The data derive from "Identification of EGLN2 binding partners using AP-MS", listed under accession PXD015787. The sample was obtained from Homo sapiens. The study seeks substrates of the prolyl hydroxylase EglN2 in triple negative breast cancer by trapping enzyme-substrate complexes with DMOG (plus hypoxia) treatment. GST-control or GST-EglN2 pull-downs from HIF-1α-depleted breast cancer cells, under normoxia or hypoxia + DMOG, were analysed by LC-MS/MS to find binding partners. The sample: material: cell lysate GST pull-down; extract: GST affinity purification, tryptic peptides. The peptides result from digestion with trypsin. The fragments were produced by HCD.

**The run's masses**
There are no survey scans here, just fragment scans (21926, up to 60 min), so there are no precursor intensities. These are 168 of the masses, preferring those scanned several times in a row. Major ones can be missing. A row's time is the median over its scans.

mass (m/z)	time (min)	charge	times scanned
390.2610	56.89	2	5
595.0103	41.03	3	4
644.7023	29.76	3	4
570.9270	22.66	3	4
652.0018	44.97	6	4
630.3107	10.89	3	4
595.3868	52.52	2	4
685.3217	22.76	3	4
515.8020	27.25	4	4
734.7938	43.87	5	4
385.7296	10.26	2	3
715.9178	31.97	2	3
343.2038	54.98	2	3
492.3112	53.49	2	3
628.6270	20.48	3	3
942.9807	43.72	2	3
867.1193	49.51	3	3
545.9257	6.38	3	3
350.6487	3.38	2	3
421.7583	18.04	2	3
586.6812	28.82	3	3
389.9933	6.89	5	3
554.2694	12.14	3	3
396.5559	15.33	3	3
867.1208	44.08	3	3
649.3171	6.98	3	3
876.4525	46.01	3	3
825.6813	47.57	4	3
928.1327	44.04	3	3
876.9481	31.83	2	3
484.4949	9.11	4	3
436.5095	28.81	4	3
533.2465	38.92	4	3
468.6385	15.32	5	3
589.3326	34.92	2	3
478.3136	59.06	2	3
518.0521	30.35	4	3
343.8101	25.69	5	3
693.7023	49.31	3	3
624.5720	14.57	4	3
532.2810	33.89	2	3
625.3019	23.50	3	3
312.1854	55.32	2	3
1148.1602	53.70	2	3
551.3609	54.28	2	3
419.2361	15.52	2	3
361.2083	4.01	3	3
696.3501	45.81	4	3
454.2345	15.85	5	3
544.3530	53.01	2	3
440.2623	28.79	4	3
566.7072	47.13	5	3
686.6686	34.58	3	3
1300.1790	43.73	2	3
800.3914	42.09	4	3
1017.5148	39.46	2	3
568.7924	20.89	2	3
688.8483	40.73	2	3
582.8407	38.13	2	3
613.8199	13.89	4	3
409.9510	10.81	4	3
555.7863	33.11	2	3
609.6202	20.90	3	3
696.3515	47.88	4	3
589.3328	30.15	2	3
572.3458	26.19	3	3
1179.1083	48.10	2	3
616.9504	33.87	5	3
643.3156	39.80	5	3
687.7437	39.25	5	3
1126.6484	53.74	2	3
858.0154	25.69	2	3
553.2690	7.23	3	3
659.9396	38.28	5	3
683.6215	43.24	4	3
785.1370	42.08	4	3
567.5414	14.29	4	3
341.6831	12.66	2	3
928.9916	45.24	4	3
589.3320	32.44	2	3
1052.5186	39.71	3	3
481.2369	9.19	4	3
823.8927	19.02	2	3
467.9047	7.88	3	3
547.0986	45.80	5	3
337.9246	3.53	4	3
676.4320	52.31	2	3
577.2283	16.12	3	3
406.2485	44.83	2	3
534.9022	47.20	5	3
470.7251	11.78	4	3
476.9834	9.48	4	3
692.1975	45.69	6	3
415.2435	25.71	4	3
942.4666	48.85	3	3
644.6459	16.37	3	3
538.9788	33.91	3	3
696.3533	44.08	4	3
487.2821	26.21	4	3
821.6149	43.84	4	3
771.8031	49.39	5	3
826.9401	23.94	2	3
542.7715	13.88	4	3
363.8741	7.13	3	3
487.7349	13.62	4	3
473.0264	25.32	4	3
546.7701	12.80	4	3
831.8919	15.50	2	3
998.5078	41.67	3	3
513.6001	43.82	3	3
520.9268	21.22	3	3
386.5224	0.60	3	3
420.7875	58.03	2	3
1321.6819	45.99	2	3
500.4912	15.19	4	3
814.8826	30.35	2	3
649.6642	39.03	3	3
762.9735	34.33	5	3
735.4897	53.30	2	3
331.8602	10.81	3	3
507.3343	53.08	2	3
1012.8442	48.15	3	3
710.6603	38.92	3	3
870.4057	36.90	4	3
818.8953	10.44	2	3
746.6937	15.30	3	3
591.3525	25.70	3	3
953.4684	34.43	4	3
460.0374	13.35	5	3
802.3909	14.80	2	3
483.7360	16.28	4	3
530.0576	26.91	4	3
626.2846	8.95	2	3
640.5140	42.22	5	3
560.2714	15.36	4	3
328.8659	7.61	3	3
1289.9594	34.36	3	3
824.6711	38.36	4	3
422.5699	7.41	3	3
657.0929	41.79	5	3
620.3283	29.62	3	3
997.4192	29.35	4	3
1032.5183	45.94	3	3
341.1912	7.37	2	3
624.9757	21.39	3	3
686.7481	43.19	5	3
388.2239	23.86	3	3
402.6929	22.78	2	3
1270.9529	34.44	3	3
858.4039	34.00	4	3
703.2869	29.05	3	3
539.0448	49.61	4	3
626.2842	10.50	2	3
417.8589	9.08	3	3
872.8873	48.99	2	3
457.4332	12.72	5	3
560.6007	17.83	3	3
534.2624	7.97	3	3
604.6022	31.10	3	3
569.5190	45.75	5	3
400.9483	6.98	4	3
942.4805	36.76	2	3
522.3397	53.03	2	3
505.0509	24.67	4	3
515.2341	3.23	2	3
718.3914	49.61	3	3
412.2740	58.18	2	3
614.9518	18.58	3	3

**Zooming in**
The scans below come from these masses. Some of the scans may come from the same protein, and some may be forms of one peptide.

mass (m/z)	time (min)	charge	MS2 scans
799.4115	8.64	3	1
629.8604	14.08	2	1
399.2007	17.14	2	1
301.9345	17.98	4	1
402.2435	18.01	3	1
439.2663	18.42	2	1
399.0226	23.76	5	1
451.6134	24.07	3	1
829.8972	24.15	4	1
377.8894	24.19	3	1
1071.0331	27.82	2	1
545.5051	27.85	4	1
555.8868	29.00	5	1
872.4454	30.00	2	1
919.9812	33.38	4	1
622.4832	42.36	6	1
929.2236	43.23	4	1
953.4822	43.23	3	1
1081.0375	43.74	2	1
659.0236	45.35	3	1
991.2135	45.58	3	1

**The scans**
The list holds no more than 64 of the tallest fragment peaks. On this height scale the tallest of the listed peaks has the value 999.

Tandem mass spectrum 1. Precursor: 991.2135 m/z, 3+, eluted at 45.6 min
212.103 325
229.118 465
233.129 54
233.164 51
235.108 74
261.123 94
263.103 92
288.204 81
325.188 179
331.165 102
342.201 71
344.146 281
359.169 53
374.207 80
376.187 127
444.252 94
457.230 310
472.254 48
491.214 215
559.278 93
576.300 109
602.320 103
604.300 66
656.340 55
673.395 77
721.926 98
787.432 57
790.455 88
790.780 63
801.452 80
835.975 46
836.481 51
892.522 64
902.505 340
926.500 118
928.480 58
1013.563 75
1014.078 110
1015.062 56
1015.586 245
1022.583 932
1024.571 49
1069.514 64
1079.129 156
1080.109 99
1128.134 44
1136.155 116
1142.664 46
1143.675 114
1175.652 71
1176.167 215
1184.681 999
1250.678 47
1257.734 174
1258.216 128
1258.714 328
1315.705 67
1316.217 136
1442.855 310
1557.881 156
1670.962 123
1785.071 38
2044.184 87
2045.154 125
Top hit: LDLDFPNLPYLLDGKNKITQSNAILR
Conf.: high, 99%
Fragment annotation: 212.103 int. PN, 229.118 b2+, 233.129 int. PY-CO, 235.108 int. DF-CO, 261.123 int. PY, 263.103 int. DF, 288.204 y2+, 325.188 int. PNL, 342.201 b3+, 344.146 int. DLD, 374.207 int. LPY, 376.187 int. LDF, 457.230 b4+, 472.254 int. FPNL, 491.214 int. DLDF, 576.300 a5+, 602.320 int. PYLLD, 604.300 b5+, 673.395 y6+, 721.926 y13++, 801.452 y7+, 835.975 y15++, 836.481 y15++ M+1, 892.522 y16++, 902.505 y8+, 928.480 b8+, 1013.563 y18-H2O++, 1014.078 y18-NH3++, 1015.586 y9+, 1022.583 y18++, 1079.129 y19++, 1136.155 y20++, 1143.675 y10+, 1175.652 y21-H2O++, 1176.167 y21-NH3++, 1184.681 y21++, 1250.678 b22++, 1257.734 y11+, 1258.216 y22++, 1258.714 y22++ M+1, 1315.705 y23++, 1316.217 y23++ M+1, 1442.855 y13+, 1557.881 y14+, 1670.962 y15+, 2044.184 y18+

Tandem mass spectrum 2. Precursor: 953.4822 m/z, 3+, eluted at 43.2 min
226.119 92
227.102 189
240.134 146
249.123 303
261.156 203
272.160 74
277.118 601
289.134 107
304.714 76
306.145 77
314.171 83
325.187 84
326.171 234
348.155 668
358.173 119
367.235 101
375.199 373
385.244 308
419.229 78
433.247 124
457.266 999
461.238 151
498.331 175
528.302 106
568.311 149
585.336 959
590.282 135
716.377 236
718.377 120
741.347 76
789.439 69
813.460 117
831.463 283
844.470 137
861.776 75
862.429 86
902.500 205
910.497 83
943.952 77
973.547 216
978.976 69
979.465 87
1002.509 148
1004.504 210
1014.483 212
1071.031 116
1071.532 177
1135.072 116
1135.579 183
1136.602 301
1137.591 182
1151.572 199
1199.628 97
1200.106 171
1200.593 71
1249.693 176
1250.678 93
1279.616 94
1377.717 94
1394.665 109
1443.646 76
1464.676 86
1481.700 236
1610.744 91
Top hit: FEALEKIAAYLQSDQFC[+57.0215]KMPINNK
Conf.: high, 99%
Fragment annotation: 249.123 a2+, 261.156 y2+, 277.118 b2+, 289.134 int. C[+57.0215]K, 306.145 int. AAY, 314.171 int. EAL, 325.187 int. PIN, 348.155 b3+, 358.173 y3-NH3+, 375.199 y3+, 419.229 int. IAAY, 433.247 a4+, 461.238 b4+, 568.311 y5-NH3+, 585.336 y5+, 590.282 b5+, 716.377 y6+, 718.377 b6+, 741.347 y12++, 813.460 b7-H2O+, 831.463 b7+, 844.470 y7+, 902.500 b8+, 973.547 b9+, 978.976 y16++, 1004.504 y8+, 1014.483 y17++, 1071.031 y18++, 1071.532 y18++ M+1, 1135.072 y19++, 1135.579 y19++ M+1, 1136.602 b10+, 1151.572 y9+, 1249.693 b11+, 1279.616 y10+, 1394.665 y11+, 1464.676 y12-NH3+, 1481.700 y12+

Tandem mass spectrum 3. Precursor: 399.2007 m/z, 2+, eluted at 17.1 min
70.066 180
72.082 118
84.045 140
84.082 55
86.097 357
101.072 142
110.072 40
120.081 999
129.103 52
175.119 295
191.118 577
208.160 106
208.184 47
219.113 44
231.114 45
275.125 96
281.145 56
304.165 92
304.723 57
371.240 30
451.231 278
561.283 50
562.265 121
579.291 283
Top hit: unknown

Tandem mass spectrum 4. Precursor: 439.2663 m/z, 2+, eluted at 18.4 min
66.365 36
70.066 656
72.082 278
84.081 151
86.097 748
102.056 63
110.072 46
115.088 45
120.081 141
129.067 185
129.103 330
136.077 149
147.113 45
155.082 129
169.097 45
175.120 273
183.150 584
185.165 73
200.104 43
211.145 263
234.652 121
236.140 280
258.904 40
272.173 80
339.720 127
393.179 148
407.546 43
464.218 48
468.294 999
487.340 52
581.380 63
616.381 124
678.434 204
Top hit: AGAPLPVPR
Conf.: high, 99%
Fragment annotation: 70.066 immonium P, 72.082 immonium V, 86.097 immonium L/I, 129.067 b2+, 169.097 int. AP, 175.120 y1+, 183.150 int. PL-CO, 200.104 b3+, 211.145 int. PL, 234.652 y4++, 272.173 y2+, 339.720 y6++, 468.294 y4+, 581.380 y5+, 678.434 y6+

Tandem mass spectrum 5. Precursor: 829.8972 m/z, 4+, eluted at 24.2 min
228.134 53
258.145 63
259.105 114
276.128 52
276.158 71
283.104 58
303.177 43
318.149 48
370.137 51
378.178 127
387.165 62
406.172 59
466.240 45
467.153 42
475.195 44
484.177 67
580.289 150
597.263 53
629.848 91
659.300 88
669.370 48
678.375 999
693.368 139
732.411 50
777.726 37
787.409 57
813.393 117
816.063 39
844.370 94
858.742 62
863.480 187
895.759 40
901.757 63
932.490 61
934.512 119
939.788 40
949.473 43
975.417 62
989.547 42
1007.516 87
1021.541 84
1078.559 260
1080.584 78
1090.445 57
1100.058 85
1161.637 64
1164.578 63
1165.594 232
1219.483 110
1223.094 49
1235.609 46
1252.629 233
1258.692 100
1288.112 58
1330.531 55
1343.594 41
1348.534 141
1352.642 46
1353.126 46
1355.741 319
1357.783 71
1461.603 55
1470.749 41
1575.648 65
Top hit: NSGQNLEEDMGQSEQKADPPATEKTLLEEK
Conf.: fairly high, 90%
Fragment annotation: 228.134 int. NL, 258.145 y2-H2O+, 259.105 b3+, 276.158 y2+, 370.137 b4-NH3+, 387.165 b4+, 484.177 b5-NH3+, 597.263 b6-NH3+, 629.848 y11++, 669.370 y12-H2O++, 678.375 y12++, 732.411 y6+, 858.742 y23+++, 901.757 y24+++, 989.547 y8+, 1007.516 y18++, 1100.058 y20++, 1161.637 y10+, 1165.594 y21++, 1223.094 y22++, 1258.692 y11+, 1343.594 b25++, 1355.741 y12+, 1470.749 y13+

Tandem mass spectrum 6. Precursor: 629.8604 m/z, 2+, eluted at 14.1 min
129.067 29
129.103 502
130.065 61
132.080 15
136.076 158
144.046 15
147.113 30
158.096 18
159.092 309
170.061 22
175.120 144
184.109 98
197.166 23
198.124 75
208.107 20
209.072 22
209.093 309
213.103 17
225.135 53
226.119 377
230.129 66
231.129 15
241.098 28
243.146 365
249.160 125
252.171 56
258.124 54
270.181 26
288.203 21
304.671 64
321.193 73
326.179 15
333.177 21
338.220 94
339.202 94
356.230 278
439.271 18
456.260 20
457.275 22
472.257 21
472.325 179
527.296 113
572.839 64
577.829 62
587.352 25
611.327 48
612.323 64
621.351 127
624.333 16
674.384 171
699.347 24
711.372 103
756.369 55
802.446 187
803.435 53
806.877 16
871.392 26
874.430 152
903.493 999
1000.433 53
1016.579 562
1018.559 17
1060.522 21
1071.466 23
Top hit: NKITQSN[+0.9840]AILR
Conf.: high, 99%
Fragment annotation: 175.120 y1+, 225.135 b2-H2O+, 226.119 b2-NH3+, 243.146 b2+, 288.203 y2+, 338.220 b3-H2O+, 339.202 b3-NH3+, 356.230 b3+, 439.271 b4-H2O+, 457.275 b4+, 472.325 y4+, 572.839 y10++, 587.352 y5+, 621.351 p-NH3++, 674.384 y6+, 802.446 y7+, 903.493 y8+, 1016.579 y9+

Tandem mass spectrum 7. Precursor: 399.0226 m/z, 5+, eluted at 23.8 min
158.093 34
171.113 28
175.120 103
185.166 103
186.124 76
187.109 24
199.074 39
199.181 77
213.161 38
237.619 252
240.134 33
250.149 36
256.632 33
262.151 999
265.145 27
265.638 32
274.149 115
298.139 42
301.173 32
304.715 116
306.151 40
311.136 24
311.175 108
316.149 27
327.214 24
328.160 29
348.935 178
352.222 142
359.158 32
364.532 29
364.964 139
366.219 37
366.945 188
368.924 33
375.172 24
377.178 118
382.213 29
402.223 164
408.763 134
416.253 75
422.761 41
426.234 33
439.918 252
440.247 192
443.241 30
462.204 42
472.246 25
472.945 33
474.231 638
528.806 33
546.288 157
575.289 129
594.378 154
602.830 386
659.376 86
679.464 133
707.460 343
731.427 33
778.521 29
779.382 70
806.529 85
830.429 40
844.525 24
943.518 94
Top hit: MKDSLVLLGRVPAHPDSR
Conf.: high, 99%
Fragment annotation: 158.093 y1-NH3+, 171.113 int. LG, 175.120 y1+, 185.166 int. LV-CO, 213.161 int. LV, 237.619 y4++, 262.151 y2+, 298.139 int. DSL-H2O, 306.151 y5++, 316.149 int. DSL, 327.214 int. LGR, 364.532 y10+++, 375.172 b3+, 377.178 y3+, 402.223 y11+++, 439.918 y12+++, 462.204 b4+, 472.945 y13+++, 474.231 y4+, 546.288 y10++, 575.289 b5+, 602.830 y11++, 659.376 y12++, 779.382 y7+

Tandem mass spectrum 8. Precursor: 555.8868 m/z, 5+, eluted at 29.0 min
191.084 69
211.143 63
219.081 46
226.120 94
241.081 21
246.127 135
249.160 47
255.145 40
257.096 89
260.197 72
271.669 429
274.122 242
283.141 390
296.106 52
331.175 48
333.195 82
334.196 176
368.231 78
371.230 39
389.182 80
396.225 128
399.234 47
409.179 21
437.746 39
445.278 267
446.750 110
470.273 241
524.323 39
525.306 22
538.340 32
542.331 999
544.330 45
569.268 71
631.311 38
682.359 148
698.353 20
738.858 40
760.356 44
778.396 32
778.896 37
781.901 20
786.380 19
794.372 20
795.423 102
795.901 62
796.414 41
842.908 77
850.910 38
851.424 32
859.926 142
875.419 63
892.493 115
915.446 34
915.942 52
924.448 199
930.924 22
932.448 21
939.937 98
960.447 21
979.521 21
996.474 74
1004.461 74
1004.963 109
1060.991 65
Top hit: LC[+57.0215]YSSDHEKLKPQYLEELPGQLK
Conf.: fairly high, 90%
Fragment annotation: 246.127 a2+, 260.197 y2+, 271.669 y5++, 274.122 b2+, 283.141 int. PGQ, 371.230 y3-NH3+, 389.182 int. PQY, 396.225 int. LPGQ, 445.278 y4+, 525.306 y5-NH3+, 542.331 y5+, 631.311 int. PQYLE, 760.356 int. PQYLEE, 875.419 b14++, 996.474 b16++

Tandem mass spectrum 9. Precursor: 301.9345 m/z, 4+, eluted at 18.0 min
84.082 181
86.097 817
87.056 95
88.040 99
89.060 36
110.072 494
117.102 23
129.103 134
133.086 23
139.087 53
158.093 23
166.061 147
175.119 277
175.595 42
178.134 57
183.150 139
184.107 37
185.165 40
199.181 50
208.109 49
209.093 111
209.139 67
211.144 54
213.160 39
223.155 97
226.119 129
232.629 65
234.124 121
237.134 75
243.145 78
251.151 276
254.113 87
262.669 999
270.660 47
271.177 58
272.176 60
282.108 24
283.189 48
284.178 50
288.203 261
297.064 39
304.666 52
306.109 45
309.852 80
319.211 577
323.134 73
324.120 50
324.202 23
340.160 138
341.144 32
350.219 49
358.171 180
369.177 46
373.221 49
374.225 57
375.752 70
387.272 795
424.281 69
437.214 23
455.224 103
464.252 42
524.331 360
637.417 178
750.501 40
Top hit: NKDPILHVLR
Conf.: high, 99%
Fragment annotation: 84.082 immonium K-NH3, 86.097 immonium L/I, 87.056 a1+, 88.040 immonium D, 110.072 immonium H, 158.093 y1-NH3+, 175.119 y1+, 183.150 int. PI-CO, 185.165 int. VL-CO, 209.139 int. HV-CO, 211.144 int. PI, 213.160 int. VL, 223.155 int. LH-CO, 226.119 b2-NH3+, 237.134 int. HV, 243.145 b2+, 251.151 int. LH, 262.669 y4++, 271.177 y2-NH3+, 283.189 y7+++, 288.203 y2+, 319.211 y5++, 340.160 b3-H2O+, 341.144 b3-NH3+, 350.219 int. LHV, 358.171 b3+, 375.752 y6++, 387.272 y3+, 424.281 y7++, 437.214 b4-H2O+, 455.224 b4+, 524.331 y4+, 637.417 y5+, 750.501 y6+

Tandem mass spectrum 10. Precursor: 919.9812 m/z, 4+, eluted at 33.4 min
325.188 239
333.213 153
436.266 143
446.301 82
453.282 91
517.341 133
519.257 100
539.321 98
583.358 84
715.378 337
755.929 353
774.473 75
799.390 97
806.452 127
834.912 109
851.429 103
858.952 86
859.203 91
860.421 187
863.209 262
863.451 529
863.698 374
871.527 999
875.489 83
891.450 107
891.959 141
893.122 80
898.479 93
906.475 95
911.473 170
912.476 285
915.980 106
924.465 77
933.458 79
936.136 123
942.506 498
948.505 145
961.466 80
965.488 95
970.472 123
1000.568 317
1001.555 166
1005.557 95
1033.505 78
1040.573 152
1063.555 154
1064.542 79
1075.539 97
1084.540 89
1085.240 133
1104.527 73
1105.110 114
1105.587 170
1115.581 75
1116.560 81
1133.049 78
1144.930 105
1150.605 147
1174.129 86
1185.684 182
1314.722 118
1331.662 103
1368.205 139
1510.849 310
Top hit: LNPVGAKFDPYEHEALFHTPVEGKEPGTVALVSK
Conf.: high, 99%
Fragment annotation: 325.188 b3+, 333.213 y3+, 436.266 y9++, 446.301 y4+, 453.282 int. PVGAK, 517.341 y5+, 539.321 int. PGTVAL, 755.929 y15++, 774.473 y8+, 799.390 b14++, 806.452 y16++, 834.912 b15++, 871.527 y9+, 891.450 b16++, 891.959 b16++ M+1, 893.122 b24+++, 912.476 y25+++, 936.136 b25+++, 942.506 b9+, 948.505 y18++, 1000.568 y10+, 1033.505 b18++, 1040.573 y20++, 1075.539 b19-NH3++, 1085.240 y30+++, 1105.110 y21++, 1115.581 b31+++, 1150.605 y32+++, 1185.684 y12+, 1314.722 y13+, 1331.662 b12+, 1368.205 y25++, 1510.849 y15+

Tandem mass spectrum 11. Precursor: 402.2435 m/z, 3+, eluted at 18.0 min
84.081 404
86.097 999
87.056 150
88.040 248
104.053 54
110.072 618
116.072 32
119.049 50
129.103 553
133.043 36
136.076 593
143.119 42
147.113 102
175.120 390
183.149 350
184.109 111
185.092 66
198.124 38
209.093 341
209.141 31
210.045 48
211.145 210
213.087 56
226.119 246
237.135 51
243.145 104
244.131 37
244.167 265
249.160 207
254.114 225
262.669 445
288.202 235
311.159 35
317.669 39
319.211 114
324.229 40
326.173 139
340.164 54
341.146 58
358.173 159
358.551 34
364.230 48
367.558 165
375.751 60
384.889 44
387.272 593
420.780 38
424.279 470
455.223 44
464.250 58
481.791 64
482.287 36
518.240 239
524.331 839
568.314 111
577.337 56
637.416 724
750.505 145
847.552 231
Same neutral mass as scan 9, at another charge and at about the same time. Recurring here: that scan's y3+, y4+, y4++, y5+, y5++, y6+, y6++ and y7++.
Top hit: NKDPILHVLR
Conf.: high, 99%
Fragment annotation: 84.081 immonium K-NH3, 86.097 immonium L/I, 87.056 a1+, 88.040 immonium D, 110.072 immonium H, 175.120 y1+, 183.149 int. PI-CO, 185.092 int. DP-CO, 209.141 int. HV-CO, 211.145 int. PI, 213.087 int. DP, 226.119 b2-NH3+, 237.135 int. HV, 243.145 b2+, 244.131 int. KD, 262.669 y4++, 288.202 y2+, 319.211 y5++, 324.229 int. PIL, 326.173 int. DPI, 340.164 b3-H2O+, 341.146 b3-NH3+, 358.173 b3+, 364.230 y9+++, 375.751 y6++, 387.272 y3+, 424.279 y7++, 455.223 b4+, 481.791 y8++, 524.331 y4+, 568.314 b5+, 637.416 y5+, 750.505 y6+, 847.552 y7+

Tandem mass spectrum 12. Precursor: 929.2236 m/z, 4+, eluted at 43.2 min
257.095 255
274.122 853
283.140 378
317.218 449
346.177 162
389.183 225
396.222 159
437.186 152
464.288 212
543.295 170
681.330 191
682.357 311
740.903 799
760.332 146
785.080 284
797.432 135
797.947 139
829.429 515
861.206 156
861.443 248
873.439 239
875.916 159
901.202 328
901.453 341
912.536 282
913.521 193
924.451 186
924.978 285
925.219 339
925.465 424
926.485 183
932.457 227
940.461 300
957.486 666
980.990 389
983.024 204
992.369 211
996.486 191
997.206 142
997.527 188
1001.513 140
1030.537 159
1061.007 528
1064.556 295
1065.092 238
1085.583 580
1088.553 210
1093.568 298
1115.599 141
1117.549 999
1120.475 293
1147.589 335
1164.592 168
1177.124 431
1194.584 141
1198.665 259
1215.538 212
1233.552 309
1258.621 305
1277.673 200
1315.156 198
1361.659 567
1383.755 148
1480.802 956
Relative to scan 8, the neutral mass is about 938.47 Da heavier. Recurring here: that scan's b2+ and b16++. Moved by the same mass, divided by the ion's charge: that scan's y2+ to 1198.665 (y10+ here), y4+ to 1383.755 (y12+ here), y5+ to 1480.802 (y13+ here), y5++ to 740.903 (y13++ here).
Top hit: LC[+57.0215]YSSDHEKLKPQYLEELPGQLKQFSMFLGK
Conf.: high, 99%
Fragment annotation: 274.122 b2+, 283.140 int. PGQ, 317.218 y3+, 389.183 int. PQY, 396.222 int. LPGQ, 437.186 b3+, 464.288 y4+, 543.295 y9++, 681.330 b11++, 682.357 y6+, 740.903 y13++, 785.080 y20+++, 829.429 y7+, 924.978 p-NH3++++, 926.485 y16++, 940.461 y8-NH3+, 957.486 y8+, 983.024 y17++, 992.369 b8+, 996.486 b16++, 1061.007 b17++, 1064.556 y18++, 1085.583 y9+, 1117.549 b18++, 1120.475 b9+, 1147.589 y29+++, 1177.124 y20++, 1194.584 b20++, 1198.665 y10+, 1215.538 b10-H2O+, 1233.552 b10+, 1258.621 b21++, 1315.156 b22++, 1361.659 b11+, 1383.755 y12+, 1480.802 y13+

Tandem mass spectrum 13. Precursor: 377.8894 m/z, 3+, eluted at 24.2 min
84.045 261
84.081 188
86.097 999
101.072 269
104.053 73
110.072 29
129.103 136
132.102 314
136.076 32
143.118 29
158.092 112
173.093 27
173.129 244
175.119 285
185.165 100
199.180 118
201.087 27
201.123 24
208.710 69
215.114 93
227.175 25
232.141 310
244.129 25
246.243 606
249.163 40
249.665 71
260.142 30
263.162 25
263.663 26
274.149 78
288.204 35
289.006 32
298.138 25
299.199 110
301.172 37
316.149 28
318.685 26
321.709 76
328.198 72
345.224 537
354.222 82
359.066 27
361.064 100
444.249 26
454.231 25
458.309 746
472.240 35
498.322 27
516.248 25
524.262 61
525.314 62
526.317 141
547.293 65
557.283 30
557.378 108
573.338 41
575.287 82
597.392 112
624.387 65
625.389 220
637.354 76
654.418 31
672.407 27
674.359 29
Top hit: MKDSLVLLGR
Conf.: high, 98%
Fragment annotation: 84.081 immonium K-NH3, 86.097 immonium L/I, 104.053 immonium M, 158.092 y1-NH3+, 173.129 int. SL-CO, 175.119 y1+, 199.180 int. LL-CO, 201.123 int. SL, 215.114 y2-NH3+, 227.175 int. LL, 232.141 y2+, 244.129 int. KD, 260.142 b2+, 298.138 int. DSL-H2O, 316.149 int. DSL, 328.198 y3-NH3+, 345.224 y3+, 444.249 int. KDSL, 458.309 y4+, 547.293 a5+, 557.378 y5+, 575.287 b5+, 674.359 b6+

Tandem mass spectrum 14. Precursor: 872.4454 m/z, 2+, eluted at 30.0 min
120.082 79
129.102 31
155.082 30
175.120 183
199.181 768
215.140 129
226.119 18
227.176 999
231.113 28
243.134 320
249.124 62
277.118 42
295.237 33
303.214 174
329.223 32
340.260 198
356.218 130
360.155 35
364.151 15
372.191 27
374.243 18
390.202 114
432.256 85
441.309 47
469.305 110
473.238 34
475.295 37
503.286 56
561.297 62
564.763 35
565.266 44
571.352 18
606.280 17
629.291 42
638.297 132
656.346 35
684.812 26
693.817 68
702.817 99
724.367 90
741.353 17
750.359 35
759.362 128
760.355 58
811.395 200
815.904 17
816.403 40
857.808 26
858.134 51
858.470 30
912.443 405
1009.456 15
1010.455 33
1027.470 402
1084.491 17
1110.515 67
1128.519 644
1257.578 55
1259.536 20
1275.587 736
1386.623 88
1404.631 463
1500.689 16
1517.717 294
Top hit: LLLEFTDTSYEEKR
Conf.: high, 99%
Fragment annotation: 120.082 immonium F, 175.120 y1+, 199.181 a2+, 215.140 int. LE-CO, 227.176 b2+, 231.113 int. FT-H2O, 243.134 int. LE, 249.124 int. FT, 277.118 int. EF, 303.214 y2+, 340.260 b3+, 356.218 int. LLE, 364.151 int. FTD, 372.191 int. LEF-H2O, 390.202 int. LEF, 432.256 y3+, 441.309 a4+, 469.305 b4+, 503.286 int. LLEF, 561.297 y4+, 564.763 y9++, 565.266 y9++ M+1, 629.291 y10-H2O++, 638.297 y10++, 693.817 y11-H2O++, 702.817 y11++, 724.367 y5+, 750.359 y12-H2O++, 759.362 y12++, 811.395 y6+, 815.904 y13++, 912.443 y7+, 1009.456 y8-H2O+, 1027.470 y8+, 1110.515 y9-H2O+, 1128.519 y9+, 1257.578 y10-H2O+, 1275.587 y10+, 1386.623 y11-H2O+, 1404.631 y11+, 1500.689 y12-NH3+, 1517.717 y12+

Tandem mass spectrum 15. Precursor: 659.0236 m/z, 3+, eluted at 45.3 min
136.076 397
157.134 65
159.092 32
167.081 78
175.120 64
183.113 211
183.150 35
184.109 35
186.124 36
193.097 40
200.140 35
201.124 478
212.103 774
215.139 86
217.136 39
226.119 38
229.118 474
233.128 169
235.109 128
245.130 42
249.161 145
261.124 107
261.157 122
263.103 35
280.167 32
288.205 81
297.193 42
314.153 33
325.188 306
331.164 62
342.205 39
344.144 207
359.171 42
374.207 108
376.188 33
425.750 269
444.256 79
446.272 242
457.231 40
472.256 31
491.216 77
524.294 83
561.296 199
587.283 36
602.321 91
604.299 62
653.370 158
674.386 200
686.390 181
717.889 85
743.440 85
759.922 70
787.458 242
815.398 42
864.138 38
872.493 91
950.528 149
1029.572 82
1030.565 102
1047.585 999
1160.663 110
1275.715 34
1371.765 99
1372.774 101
Compared with scan 1, this peptide measures about 996.57 Da lighter. Recurring here: that scan's b2+, b3+, b4+ and b5+. Moved by the same mass, divided by the ion's charge: that scan's y11+ to 261.157 (y2+ here), y15+ to 674.386 (y6+ here), y18++ to 524.294 (y9++ here), y21++ to 686.390 (y12++ here), y22++ to 759.922 (y13++ here).
Top hit: LDLDFPNLPYLLDGKNK
Conf.: high, 99%
Fragment annotation: 136.076 immonium Y, 184.109 int. PN-CO, 186.124 int. GK, 201.124 a2+, 212.103 int. PN, 217.136 int. FP-CO, 229.118 b2+, 233.128 int. PY-CO, 235.109 int. DF-CO, 245.130 int. FP, 261.124 int. PY, 261.157 y2+, 263.103 int. DF, 325.188 int. PNL, 342.205 b3+, 344.144 int. DLD, 359.171 int. FPN, 374.207 int. LPY, 376.188 int. LDF, 446.272 y4+, 457.231 b4+, 472.256 int. FPNL, 491.216 int. DLDF, 524.294 y9++, 561.296 y5+, 602.321 int. PYLLD, 604.299 b5+, 674.386 y6+, 686.390 y12++, 759.922 y13++, 787.458 y7+, 815.398 b7+, 950.528 y8+, 1029.572 y9-H2O+, 1030.565 y9-NH3+, 1047.585 y9+, 1160.663 y10+, 1371.765 y12+, 1372.774 y12+ M+1

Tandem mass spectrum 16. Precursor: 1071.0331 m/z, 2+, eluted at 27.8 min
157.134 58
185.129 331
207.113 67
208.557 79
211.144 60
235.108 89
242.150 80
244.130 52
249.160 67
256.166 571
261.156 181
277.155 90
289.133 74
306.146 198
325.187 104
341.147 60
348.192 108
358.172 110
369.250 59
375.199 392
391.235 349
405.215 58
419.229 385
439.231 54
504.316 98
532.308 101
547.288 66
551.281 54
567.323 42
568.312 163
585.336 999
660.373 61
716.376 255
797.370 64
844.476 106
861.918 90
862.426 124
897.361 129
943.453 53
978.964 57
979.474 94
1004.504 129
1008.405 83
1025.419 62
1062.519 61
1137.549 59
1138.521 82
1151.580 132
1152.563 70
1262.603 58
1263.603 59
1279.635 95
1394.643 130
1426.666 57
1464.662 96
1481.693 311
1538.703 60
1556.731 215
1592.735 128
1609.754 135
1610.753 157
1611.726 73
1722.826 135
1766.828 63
Against scan 2, this peptide measures about 717.37 Da lighter. Recurring here: scan 2's y6+, y7+, y8+, y9+, y10+, y11+, y12+ and y16++. Moved by the same mass: that scan's b8+ to 185.129 (b2+ here), b9+ to 256.166 (b3+ here), b10+ to 419.229 (b4+ here), b11+ to 532.308 (b5+ here).
Top hit: IAAYLQSDQFC[+57.0215]KMPINNK
Conf.: high, 99%
Fragment annotation: 157.134 a2+, 185.129 b2+, 207.113 int. AY-CO, 211.144 int. PI, 235.108 int. AY, 242.150 int. LQ, 244.130 y2-NH3+, 249.160 int. YL-CO, 256.166 b3+, 261.156 y2+, 277.155 int. YL, 289.133 int. C[+57.0215]K, 306.146 int. AAY, 325.187 int. PIN, 348.192 int. AYL, 358.172 y3-NH3+, 375.199 y3+, 391.235 a4+, 405.215 int. YLQ, 419.229 b4+, 439.231 int. PINN, 504.316 a5+, 532.308 b5+, 568.312 y5-NH3+, 585.336 y5+, 660.373 b6+, 716.376 y6+, 844.476 y7+, 861.918 y14++, 862.426 b8+, 943.453 y15++, 978.964 y16++, 979.474 y16++ M+1, 1004.504 y8+, 1062.519 p-NH3++, 1137.549 b10+, 1151.580 y9+, 1262.603 y10-NH3+, 1263.603 y10-NH3+ M+1, 1279.635 y10+, 1394.643 y11+, 1464.662 y12-NH3+, 1481.693 y12+, 1538.703 b13-H2O+, 1556.731 b13+, 1592.735 y13-NH3+, 1609.754 y13+, 1610.753 y13+ M+1, 1722.826 y14+

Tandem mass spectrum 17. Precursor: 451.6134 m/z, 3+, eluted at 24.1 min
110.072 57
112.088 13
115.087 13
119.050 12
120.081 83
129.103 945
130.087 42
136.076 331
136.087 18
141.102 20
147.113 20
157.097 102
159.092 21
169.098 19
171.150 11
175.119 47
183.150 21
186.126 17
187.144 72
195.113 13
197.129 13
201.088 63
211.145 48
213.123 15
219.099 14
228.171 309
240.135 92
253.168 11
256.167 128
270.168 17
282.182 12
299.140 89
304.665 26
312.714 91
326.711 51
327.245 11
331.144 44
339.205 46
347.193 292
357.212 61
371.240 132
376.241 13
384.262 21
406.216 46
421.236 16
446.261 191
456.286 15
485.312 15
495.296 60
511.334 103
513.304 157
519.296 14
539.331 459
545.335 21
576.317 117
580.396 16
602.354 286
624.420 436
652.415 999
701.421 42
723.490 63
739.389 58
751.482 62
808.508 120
Top hit: TLRPALVGVVKEA
Conf.: high, 99%
Fragment annotation: 112.088 immonium R-NH3, 129.103 int. VG-CO, 141.102 int. PA-CO, 157.097 int. VG, 169.098 int. PA, 186.126 b3++, 187.144 a2+, 197.129 b2-H2O+, 201.088 y2-H2O+, 219.099 y2+, 228.171 int. VK, 256.167 int. VGV, 270.168 b5++, 282.182 int. PAL, 326.711 b6++, 339.205 int. VKE-H2O, 347.193 y3+, 357.212 int. VKE, 371.240 b3+, 376.241 b7++, 384.262 int. GVVK, 446.261 y4+, 456.286 int. VVKE, 511.334 a5+, 539.331 b5+, 545.335 y5+, 602.354 y6+, 624.420 a6+, 652.415 b6+, 701.421 y7+, 723.490 a7+, 751.482 b7+, 808.508 b8+

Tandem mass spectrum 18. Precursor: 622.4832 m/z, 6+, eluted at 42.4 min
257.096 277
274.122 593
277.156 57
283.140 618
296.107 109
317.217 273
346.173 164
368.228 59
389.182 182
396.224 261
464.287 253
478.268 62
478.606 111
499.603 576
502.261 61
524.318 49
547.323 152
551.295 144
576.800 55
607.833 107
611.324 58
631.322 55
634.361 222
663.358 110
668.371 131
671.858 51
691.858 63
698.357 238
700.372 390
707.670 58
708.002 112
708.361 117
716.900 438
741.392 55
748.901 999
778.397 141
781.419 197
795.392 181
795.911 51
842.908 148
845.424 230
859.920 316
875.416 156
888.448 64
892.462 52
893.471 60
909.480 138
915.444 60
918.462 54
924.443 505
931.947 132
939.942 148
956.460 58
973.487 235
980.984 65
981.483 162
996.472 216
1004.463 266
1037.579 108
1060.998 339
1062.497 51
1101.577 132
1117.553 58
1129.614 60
Against scan 12, the neutral mass is about 15.99 Da heavier. Recurring here: that scan's b2+, b16++, b17++, b18++, y3+ and y4+. Shifted by that mass, divided by the ion's charge: that scan's y6+ to 698.357, y7+ to 845.424, y8+ to 973.487, y9+ to 1101.577, y9++ to 551.295.
Top hit: LC[+57.0215]YSSDHEKLKPQYLEELPGQLKQFSM[+15.9949]FLGK
Conf.: high, 99%
Fragment annotation: 274.122 b2+, 277.156 int. YL, 283.140 int. PGQ, 317.217 y3+, 389.182 int. PQY, 396.224 int. LPGQ, 464.287 y4+, 499.603 y13+++, 524.318 int. PGQLK, 547.323 y5-CH4SO+, 551.295 y9++, 607.833 y10++, 611.324 y5+, 634.361 y6-CH4SO+, 663.358 y11-NH3++, 668.371 y12-CH4SO++, 671.858 y11++, 691.858 y12-NH3++, 698.357 y6+, 700.372 y12++, 707.670 b17+++, 708.002 b17+++ M+1, 716.900 y13-CH4SO++, 748.901 y13++, 781.419 y7-CH4SO+, 845.424 y7+, 875.416 b14++, 909.480 y8-CH4SO+, 931.947 b15++, 956.460 y8-NH3+, 973.487 y8+, 996.472 b16++, 1037.579 y9-CH4SO+, 1060.998 b17++, 1101.577 y9+, 1117.553 b18++

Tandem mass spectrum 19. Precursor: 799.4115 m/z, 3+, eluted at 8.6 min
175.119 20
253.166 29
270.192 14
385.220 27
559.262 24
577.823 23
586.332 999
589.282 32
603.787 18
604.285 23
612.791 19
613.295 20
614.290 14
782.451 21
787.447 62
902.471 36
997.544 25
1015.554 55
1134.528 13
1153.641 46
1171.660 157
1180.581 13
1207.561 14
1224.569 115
Top hit: DWMHTGRRPSGLC[+57.0215]GAALLVAAR with an M+1 precursor
Conf.: very low, 20%
Competing matches: LRDHDDAAESLIEQTTALNKR, very low, 10%
The evidence is split between these peptides.
Fragment annotation for the first candidate: 175.119 y1+, 577.823 y12-NH3++, 586.332 y12++, 603.787 b10-H2O++, 604.285 b10-H2O++ M+1, 612.791 b10++, 613.295 b10++ M+1, 1171.660 y12+, 1224.569 b10+

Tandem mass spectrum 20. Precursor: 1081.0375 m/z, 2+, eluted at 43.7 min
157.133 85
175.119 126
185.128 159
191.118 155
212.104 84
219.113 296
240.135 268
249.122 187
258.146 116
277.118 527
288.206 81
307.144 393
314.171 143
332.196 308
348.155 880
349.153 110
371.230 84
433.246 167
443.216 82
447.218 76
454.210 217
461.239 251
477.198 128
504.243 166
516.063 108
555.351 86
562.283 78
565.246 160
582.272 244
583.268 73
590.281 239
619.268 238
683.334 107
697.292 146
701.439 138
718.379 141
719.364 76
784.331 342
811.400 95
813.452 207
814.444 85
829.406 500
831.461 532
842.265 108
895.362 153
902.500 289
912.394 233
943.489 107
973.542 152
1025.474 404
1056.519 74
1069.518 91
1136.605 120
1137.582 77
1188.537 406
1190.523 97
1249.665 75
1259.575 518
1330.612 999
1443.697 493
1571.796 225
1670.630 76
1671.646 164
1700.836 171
Compared with scan 2, this peptide measures about 697.36 Da lighter. Shared peaks include scan 2's b3+, b4+, b5+, b6+, b7+, b8+, b9+ and b10+. Moved by the same mass: that scan's y8+ to 307.144 (y2+ here), y9+ to 454.210 (y3+ here), y11+ to 697.292 (y5+ here), y12+ to 784.331 (y6+ here).
Top hit: FEALEKIAAYLQSDQFC[+57.0215]K
Conf.: high, 99%
Fragment annotation: 157.133 int. AL-CO, 185.128 int. AL, 240.135 int. EK-H2O, 249.122 a2+, 258.146 int. EK, 277.118 b2+, 307.144 y2+, 314.171 int. EAL, 348.155 b3+, 371.230 int. LEK, 433.246 a4+, 443.216 int. EALE, 454.210 y3+, 461.239 b4+, 565.246 y4-NH3+, 582.272 y4+, 590.281 b5+, 697.292 y5+, 718.379 b6+, 784.331 y6+, 813.452 b7-H2O+, 814.444 b7-NH3+, 831.461 b7+, 895.362 y7-NH3+, 902.500 b8+, 912.394 y7+, 973.542 b9+, 1025.474 y8+, 1136.605 b10+, 1188.537 y9+, 1259.575 y10+, 1330.612 y11+, 1443.697 y12+, 1571.796 y13+, 1700.836 y14+

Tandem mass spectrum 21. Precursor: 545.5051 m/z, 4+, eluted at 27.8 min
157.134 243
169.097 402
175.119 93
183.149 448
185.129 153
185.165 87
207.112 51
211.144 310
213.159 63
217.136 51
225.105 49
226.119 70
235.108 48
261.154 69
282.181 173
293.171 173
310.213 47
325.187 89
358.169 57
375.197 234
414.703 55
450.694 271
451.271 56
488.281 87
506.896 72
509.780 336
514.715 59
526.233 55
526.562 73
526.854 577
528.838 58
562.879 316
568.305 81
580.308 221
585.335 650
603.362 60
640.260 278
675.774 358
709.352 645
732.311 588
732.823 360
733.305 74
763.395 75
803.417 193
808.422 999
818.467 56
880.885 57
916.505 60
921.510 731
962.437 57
Top hit: IAAYLQSDQFC[+57.0215]KMPINNK plus a calcium ion in place of two protons (+37.947 Da), site not determined
Conf.: low, 40%
Fragment annotation: 157.134 a2+, 185.129 b2+, 261.154 y2+, 293.171 y5++, 325.187 int. PIN, 358.169 y3-NH3+, 375.197 y3+, 488.281 y4+, 568.305 y5-NH3+, 585.335 y5+, 732.311 b12++, 880.885 y14++, 962.437 y15++

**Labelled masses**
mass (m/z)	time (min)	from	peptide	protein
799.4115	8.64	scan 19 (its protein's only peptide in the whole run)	DWMHTGRRPSGLC[+57.0215]GAALLVAAR with an M+1 precursor (only a guess)	BRF1, if the peptide is right (rests on one peptide)
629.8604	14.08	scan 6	NKITQSN[+0.9840]AILR	GSTM3
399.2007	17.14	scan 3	unknown	-
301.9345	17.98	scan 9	NKDPILHVLR	METTL26
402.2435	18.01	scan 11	NKDPILHVLR	METTL26
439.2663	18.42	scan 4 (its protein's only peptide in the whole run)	AGAPLPVPR	GATA6 (rests on one peptide)
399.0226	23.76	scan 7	MKDSLVLLGRVPAHPDSR	CIAO1
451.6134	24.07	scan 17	TLRPALVGVVKEA	GRPEL1
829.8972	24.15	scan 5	NSGQNLEEDMGQSEQKADPPATEKTLLEEK	GRPEL1
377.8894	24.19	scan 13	MKDSLVLLGR	CIAO1
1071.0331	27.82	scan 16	IAAYLQSDQFC[+57.0215]KMPINNK	GSTM3
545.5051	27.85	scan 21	IAAYLQSDQFC[+57.0215]KMPINNK with a calcium ion in place of two protons (+37.947 Da); the site is not settled (only a guess)	GSTM3, if the peptide is right
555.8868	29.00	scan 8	LC[+57.0215]YSSDHEKLKPQYLEELPGQLK	GSTM3
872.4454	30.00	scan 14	LLLEFTDTSYEEKR	GSTM3
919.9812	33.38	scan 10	LNPVGAKFDPYEHEALFHTPVEGKEPGTVALVSK	GRPEL1
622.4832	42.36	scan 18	LC[+57.0215]YSSDHEKLKPQYLEELPGQLKQFSM[+15.9949]FLGK	GSTM3
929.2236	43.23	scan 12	LC[+57.0215]YSSDHEKLKPQYLEELPGQLKQFSMFLGK	GSTM3
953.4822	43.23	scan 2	FEALEKIAAYLQSDQFC[+57.0215]KMPINNK	GSTM3
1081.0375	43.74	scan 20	FEALEKIAAYLQSDQFC[+57.0215]K	GSTM3
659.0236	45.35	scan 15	LDLDFPNLPYLLDGKNK	GSTM3
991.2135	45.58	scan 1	LDLDFPNLPYLLDGKNKITQSNAILR	GSTM3

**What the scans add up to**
- Scans 1, 2, 6, 8, 12, 14, 15, 16, 18 and 20: 9 peptides of Glutathione S-transferase Mu 3 (GSTM3, P21266). These scans cover residues 23-36, 57-82, 118-148 and 192-215 of its 225 residues. Scan 21 may belong here too.
- Scans 5, 10 and 17: 3 peptides of GrpE protein homolog 1, mitochondrial (GRPEL1, Q9HAV7). These scans cover residues 35-64, 163-196 and 205-217 of its 217 residues.
- Scans 7 and 13: 2 peptides of Probable cytosolic iron-sulfur protein assembly protein CIAO1 (CIAO1, O76071). These scans cover residues 1-18 of its 339 residues.